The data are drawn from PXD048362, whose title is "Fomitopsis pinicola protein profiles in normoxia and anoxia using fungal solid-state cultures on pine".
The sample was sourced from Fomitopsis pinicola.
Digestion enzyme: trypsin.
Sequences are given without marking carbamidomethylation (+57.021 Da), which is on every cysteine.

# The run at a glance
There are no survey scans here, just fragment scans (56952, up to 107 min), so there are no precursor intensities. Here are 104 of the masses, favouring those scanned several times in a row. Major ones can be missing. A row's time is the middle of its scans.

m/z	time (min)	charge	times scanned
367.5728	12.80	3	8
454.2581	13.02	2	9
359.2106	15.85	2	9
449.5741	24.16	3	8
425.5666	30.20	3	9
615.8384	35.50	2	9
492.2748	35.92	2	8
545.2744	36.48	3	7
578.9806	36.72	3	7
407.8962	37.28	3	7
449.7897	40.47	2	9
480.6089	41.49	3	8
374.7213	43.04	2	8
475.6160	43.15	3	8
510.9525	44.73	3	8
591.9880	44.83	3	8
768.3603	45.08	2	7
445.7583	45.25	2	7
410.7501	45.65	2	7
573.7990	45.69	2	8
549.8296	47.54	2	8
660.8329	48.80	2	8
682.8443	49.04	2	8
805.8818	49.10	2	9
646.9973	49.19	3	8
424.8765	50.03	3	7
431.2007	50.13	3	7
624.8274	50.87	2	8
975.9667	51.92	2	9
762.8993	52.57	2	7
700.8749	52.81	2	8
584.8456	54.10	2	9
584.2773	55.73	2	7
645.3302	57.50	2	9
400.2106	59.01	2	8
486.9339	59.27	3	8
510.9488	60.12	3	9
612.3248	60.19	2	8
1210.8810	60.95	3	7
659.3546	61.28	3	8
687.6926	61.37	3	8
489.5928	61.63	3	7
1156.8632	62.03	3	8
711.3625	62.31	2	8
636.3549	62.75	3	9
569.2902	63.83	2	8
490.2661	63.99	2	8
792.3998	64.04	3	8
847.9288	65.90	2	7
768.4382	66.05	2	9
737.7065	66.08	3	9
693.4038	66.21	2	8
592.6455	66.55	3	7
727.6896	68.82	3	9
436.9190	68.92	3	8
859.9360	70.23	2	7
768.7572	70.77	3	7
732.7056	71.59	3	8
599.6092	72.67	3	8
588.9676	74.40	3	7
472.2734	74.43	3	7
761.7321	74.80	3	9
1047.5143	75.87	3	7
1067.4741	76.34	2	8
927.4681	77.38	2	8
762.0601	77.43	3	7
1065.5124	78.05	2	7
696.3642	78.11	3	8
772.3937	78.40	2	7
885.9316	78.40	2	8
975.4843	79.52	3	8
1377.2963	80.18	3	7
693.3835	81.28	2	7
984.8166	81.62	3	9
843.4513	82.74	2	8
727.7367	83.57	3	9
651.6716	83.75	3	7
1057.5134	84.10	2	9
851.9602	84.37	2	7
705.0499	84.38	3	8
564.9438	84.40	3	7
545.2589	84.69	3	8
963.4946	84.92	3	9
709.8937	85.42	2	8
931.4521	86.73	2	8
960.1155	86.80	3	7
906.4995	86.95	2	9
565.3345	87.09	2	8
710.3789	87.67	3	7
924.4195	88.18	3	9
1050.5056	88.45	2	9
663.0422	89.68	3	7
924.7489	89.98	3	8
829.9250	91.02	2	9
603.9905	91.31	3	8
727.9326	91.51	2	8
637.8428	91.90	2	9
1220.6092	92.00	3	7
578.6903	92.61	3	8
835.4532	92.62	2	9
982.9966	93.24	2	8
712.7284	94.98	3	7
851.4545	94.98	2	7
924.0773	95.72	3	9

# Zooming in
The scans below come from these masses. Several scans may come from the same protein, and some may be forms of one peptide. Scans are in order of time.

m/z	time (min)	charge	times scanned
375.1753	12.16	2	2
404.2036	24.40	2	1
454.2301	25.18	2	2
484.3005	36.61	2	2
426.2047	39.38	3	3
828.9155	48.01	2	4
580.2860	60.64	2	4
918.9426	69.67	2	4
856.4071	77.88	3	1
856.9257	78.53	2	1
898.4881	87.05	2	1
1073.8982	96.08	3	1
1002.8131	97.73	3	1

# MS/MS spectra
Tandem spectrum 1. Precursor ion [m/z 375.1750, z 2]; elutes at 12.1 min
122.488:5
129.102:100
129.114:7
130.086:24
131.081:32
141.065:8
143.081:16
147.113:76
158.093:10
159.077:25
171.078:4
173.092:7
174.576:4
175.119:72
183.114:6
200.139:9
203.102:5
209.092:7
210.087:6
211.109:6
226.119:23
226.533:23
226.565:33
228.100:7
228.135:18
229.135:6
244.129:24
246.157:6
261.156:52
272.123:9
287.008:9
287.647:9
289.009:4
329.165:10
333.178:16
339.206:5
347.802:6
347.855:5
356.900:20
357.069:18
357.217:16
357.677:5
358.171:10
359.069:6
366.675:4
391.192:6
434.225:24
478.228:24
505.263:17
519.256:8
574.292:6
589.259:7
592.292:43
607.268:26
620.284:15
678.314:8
Assigned peaks: y1+ (175.119); y3+ (391.192); y4+ (478.228); y5+ (607.268); y6+ (678.314); b2+ (143.081); b3+ (272.123); y1-NH3+ (158.093); y5-H2O+ (589.259); a3+ (244.129); Imm-R (129.114)
Peptide candidates:
* AAESSER [0.95]
Source protein: Uncharacterized protein (FOMPIDRAFT_1044501, S8EPI0, Fomitopsis schrenkii)

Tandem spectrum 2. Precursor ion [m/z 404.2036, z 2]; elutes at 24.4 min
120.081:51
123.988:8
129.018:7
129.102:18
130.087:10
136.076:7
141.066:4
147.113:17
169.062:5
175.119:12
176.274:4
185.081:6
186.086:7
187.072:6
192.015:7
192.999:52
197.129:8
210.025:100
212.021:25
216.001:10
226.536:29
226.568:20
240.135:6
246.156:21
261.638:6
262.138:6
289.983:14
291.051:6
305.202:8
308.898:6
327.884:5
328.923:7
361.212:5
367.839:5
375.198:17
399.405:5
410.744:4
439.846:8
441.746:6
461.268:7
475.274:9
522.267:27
Assigned peaks: y1+ (175.119); y2+ (246.156); y3+ (375.198); y4+ (522.267); y4++ (261.638); b2+ (187.072); b2-H2O+ (169.062); Imm-F (120.081)
Peptide candidates:
* EGVFEAR [0.95]
Source protein: Uncharacterized protein (FOMPIDRAFT_1044501, S8EPI0, Fomitopsis schrenkii)

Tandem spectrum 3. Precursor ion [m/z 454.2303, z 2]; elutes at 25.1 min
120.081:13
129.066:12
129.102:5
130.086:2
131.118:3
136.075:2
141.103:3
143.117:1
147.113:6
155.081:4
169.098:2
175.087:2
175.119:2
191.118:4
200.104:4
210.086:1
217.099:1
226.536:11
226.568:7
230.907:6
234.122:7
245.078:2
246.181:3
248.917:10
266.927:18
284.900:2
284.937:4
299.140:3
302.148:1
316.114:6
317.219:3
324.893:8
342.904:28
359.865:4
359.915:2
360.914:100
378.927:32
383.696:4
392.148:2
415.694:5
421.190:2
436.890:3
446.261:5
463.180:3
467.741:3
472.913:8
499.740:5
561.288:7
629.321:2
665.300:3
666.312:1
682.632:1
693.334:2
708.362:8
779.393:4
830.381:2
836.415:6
Assigned peaks: y1+ (147.113); y2+ (246.181); y3+ (317.219); y4+ (446.261); y5+ (561.288); y6+ (708.362); y7+ (779.393); y8+ (836.415); b2+ (129.066); b3+ (200.104); y1-H2O+ (129.102); y1-NH3+ (130.086); Imm-F (120.081)
Peptide candidates:
* AGAFDEAVK [0.99]
Source protein: NAD-binding protein (FOMPIDRAFT_117227, S8FC51, Fomitopsis schrenkii)

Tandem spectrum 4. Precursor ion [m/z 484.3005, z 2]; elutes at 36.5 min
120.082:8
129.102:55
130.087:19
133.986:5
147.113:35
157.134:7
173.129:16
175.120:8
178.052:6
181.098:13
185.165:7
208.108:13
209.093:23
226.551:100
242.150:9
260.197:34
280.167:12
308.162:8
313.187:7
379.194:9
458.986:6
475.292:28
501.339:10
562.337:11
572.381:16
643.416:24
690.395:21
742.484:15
Assigned peaks: y1+ (147.113); y2+ (260.197); y4+ (501.339); y5+ (572.381); y6+ (643.416); y7+ (742.484); y1-H2O+ (129.102); y1-NH3+ (130.087); b2-H2O+ (208.108); b2-NH3+ (209.093); b3-NH3+ (308.162); b4-NH3+ (379.194); b6-H2O+ (562.337); b7-H2O+ (690.395); prec-H2O++ (475.292); int(LQ) (242.150); int(ALQ) (313.187)
Peptide candidates:
* QPVAALQIK [0.99]
Source protein: Clavaminate synthase-like protein (DAEQUDRAFT_745906, A0A165P9J0, Daedalea quercina)

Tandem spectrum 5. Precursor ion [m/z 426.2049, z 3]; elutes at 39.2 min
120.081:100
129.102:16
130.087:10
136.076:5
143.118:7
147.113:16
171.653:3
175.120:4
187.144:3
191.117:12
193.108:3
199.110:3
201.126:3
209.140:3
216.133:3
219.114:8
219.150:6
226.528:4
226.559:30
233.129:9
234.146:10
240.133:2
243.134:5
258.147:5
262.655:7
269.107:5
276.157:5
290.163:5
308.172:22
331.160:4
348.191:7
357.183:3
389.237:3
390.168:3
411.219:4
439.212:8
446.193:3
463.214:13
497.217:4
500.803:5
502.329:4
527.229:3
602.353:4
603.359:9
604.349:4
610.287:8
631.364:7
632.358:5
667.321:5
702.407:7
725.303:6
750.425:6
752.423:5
Assigned peaks: y1+ (147.113); y2+ (234.146); y3+ (348.191); y4+ (463.214); y5+ (610.287); y6+ (725.303); b3+ (308.172); b4+ (439.212); b6+ (667.321); y1-H2O+ (129.102); y1-NH3+ (130.087); y2-H2O+ (216.133); y3-NH3+ (331.160); y4-NH3+ (446.193); b3-H2O+ (290.163); a2+ (143.118); a4+ (411.219); int(HM) (269.107); int(HMLD) (497.217); Imm-F (120.081)
Peptide candidates:
* AVHMLDFDNSK [0.99]
Source protein: NAD-binding protein (FOMPIDRAFT_117227, S8FC51, Fomitopsis schrenkii)

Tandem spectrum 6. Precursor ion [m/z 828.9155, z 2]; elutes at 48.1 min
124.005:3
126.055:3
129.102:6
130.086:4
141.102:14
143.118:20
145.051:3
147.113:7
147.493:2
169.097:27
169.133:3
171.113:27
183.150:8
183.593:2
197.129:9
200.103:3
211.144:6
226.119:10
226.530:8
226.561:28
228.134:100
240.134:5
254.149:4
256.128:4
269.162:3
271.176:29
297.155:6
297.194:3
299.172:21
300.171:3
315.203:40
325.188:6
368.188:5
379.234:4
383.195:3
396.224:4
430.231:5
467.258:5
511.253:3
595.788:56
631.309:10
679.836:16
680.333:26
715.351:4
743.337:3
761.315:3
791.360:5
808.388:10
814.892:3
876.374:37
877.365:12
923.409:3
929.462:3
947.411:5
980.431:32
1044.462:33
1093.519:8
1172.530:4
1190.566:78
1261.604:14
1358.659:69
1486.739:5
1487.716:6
Assigned peaks: y1+ (147.113); y3+ (315.203); y4+ (430.231); y6+ (680.333); y7+ (808.388); y8+ (923.409); y9+ (980.431); y10+ (1093.519); y11+ (1190.566); y11++ (595.788); y12+ (1261.604); y12++ (631.309); y13+ (1358.659); y13++ (679.836); y14++ (715.351); b2+ (171.113); b3+ (228.134); b4+ (299.172); b5+ (396.224); b6+ (467.258); y1-H2O+ (129.102); y1-NH3+ (130.086); y3-H2O+ (297.194); y7-NH3+ (791.360); a2+ (143.118); a4+ (271.176); int(AP-CO) (141.102); int(AP) (169.097); int(PL-CO) (183.150); int(PL) (211.144); int(GAP) (226.119); int(APA) (240.134); int(GAPA) (297.155); int(VGAP) (325.188); int(PAPL) (379.234); int(PLGD) (383.195); int(PLGDQ) (511.253)
Peptide candidates:
* AVGAPAPLGDQSYDPAK [0.99]
Source protein: NAD-binding protein (FOMPIDRAFT_117227, S8FC51, Fomitopsis schrenkii)

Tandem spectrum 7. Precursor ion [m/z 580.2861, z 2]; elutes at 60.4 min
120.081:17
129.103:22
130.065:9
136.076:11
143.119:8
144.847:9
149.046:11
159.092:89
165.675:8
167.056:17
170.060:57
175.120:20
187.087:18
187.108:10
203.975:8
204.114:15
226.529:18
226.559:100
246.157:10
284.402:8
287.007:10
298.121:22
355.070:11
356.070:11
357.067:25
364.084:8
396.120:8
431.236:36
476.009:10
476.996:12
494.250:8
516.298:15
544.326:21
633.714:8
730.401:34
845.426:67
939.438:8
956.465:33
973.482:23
Assigned peaks: y1+ (175.120); y2+ (246.157); y4+ (431.236); y5+ (544.326); y6+ (730.401); y7+ (845.426); y8+ (973.482); y8-NH3+ (956.465); b2-NH3+ (298.121); Imm-W (159.092)
Peptide candidates:
* WQDWINAAR [0.99]
Source protein: NAD-binding protein (FOMPIDRAFT_117227, S8FC51, Fomitopsis schrenkii)

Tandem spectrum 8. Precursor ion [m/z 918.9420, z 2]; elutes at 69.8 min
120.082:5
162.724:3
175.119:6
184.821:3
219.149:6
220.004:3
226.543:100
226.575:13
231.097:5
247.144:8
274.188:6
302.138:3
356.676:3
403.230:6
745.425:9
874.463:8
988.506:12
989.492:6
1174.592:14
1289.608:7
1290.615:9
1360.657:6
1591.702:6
Assigned peaks: y1+ (175.119); y2+ (274.188); y3+ (403.230); y7+ (745.425); y8+ (874.463); y9+ (988.506); y10+ (1174.592); y11+ (1289.608); y12+ (1360.657); b2+ (247.144); a2+ (219.149); Imm-F (120.082); y11+ isotope (1290.615)
Peptide candidates:
* VFTEADWNEGSVVEVR [0.99]
Source protein: NAD-binding protein (FOMPIDRAFT_117227, S8FC51, Fomitopsis schrenkii)

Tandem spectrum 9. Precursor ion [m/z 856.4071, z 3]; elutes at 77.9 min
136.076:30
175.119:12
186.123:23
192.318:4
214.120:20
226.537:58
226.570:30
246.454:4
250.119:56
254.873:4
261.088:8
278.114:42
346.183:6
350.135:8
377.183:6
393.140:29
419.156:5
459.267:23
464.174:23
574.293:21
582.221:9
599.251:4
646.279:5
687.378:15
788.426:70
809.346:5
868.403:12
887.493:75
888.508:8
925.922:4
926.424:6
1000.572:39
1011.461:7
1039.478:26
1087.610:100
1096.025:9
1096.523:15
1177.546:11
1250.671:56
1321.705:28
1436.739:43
Assigned peaks: y1+ (175.119); y14++ (868.403); y15++ (925.922); y19++ (1096.025); y20++ (1177.546); b2+ (214.120); b3+ (377.183); b18++ (1039.478); a2+ (186.123); Imm-Y (136.076); y15++ isotope (926.424); y19++ isotope (1096.523)
Peptide candidates:
* NVYLGGLDENMTEEQLRDDLSR [0.90]
Source protein: RRM domain-containing protein (FOMPIDRAFT_1049739, S8E6Y3, Fomitopsis schrenkii)

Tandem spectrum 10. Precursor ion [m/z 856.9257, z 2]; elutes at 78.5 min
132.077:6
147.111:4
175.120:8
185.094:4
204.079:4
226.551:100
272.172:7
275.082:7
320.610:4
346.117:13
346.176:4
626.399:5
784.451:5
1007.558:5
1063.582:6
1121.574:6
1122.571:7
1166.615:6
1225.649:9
Assigned peaks: y1+ (147.111); y9+ (1007.558); y10+ (1121.574); b2+ (275.082); b3+ (346.117); y10+ isotope (1122.571)
Peptide candidates:
* NCAFVNFTNISNAIK [0.90]
Source protein: RRM domain-containing protein (FOMPIDRAFT_1049739, S8E6Y3, Fomitopsis schrenkii)

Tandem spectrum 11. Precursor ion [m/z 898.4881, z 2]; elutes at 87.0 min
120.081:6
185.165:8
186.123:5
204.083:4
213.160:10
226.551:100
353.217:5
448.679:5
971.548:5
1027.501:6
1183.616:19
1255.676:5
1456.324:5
Assigned peaks: y9+ (971.548); y11+ (1183.616); b2+ (213.160); a2+ (185.165)
Peptide candidates:
* LVLESAPDAPSVEDLLK [0.60]
Source protein: Tuberous sclerosis 1 (FOMPIDRAFT_1027015, S8ETP4, Fomitopsis schrenkii), if the peptide is right

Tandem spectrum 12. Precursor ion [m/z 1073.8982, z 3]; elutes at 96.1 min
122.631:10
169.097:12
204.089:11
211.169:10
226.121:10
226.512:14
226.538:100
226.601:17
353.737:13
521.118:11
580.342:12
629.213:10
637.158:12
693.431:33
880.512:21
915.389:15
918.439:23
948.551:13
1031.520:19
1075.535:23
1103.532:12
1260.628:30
Assigned peaks: y9+ (918.439); y10+ (1031.520); y13+ (1260.628); b5+ (580.342); b6+ (693.431); b9+ (948.551)
Peptide candidates:
* LPQLQIPGTPSAGPYSPAALSAALSAQNNATGR [0.60]
Source protein: RRM domain-containing protein (FOMPIDRAFT_1049739, S8E6Y3, Fomitopsis schrenkii), if the peptide is right

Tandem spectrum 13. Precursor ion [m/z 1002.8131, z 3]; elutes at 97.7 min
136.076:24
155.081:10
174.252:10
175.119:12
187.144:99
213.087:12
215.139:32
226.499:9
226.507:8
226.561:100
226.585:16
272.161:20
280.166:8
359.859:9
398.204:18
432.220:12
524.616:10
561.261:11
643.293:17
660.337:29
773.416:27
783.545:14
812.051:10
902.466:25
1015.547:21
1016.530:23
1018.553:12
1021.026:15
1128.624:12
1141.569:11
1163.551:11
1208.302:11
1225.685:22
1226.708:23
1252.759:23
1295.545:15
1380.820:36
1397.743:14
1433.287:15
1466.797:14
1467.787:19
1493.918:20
Assigned peaks: -
Peptide candidates: unidentified

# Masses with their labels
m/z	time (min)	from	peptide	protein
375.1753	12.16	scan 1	AAESSER	Uncharacterized protein (S8EPI0)
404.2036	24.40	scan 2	EGVFEAR	Uncharacterized protein (S8EPI0)
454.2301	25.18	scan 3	AGAFDEAVK	NAD-binding protein (S8FC51)
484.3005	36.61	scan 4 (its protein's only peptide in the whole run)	QPVAALQIK	Clavaminate synthase-like protein (A0A165P9J0) (rests on one peptide)
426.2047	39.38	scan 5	AVHMLDFDNSK	NAD-binding protein (S8FC51)
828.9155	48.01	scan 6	AVGAPAPLGDQSYDPAK	NAD-binding protein (S8FC51)
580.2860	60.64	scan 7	WQDWINAAR	NAD-binding protein (S8FC51)
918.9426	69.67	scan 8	VFTEADWNEGSVVEVR	NAD-binding protein (S8FC51)
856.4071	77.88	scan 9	NVYLGGLDENMTEEQLRDDLSR	RRM domain-containing protein (S8E6Y3)
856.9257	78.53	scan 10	NCAFVNFTNISNAIK	RRM domain-containing protein (S8E6Y3)
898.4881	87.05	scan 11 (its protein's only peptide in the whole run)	LVLESAPDAPSVEDLLK (uncertain)	Tuberous sclerosis 1 (S8ETP4), if the peptide is right (rests on one peptide)
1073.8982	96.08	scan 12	LPQLQIPGTPSAGPYSPAALSAALSAQNNATGR (uncertain)	RRM domain-containing protein (S8E6Y3), if the peptide is right
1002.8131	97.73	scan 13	unassigned	-

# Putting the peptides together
- Scans 1 and 2: 2 peptides of Uncharacterized protein (FOMPIDRAFT_1044501, S8EPI0, Fomitopsis schrenkii). These scans cover residues 224-230 and 393-399 of its 530 residues.
- Scans 3, 5, 6, 7 and 8: 5 peptides of NAD-binding protein (FOMPIDRAFT_117227, S8FC51, Fomitopsis schrenkii). These scans cover residues 68-76, 141-156 and 277-313 of its 342 residues.
- Scans 9 and 10: 2 peptides of RRM domain-containing protein (FOMPIDRAFT_1049739, S8E6Y3, Fomitopsis schrenkii). These scans cover residues 294-315 and 562-576 of its 670 residues. Scan 12 may belong here too.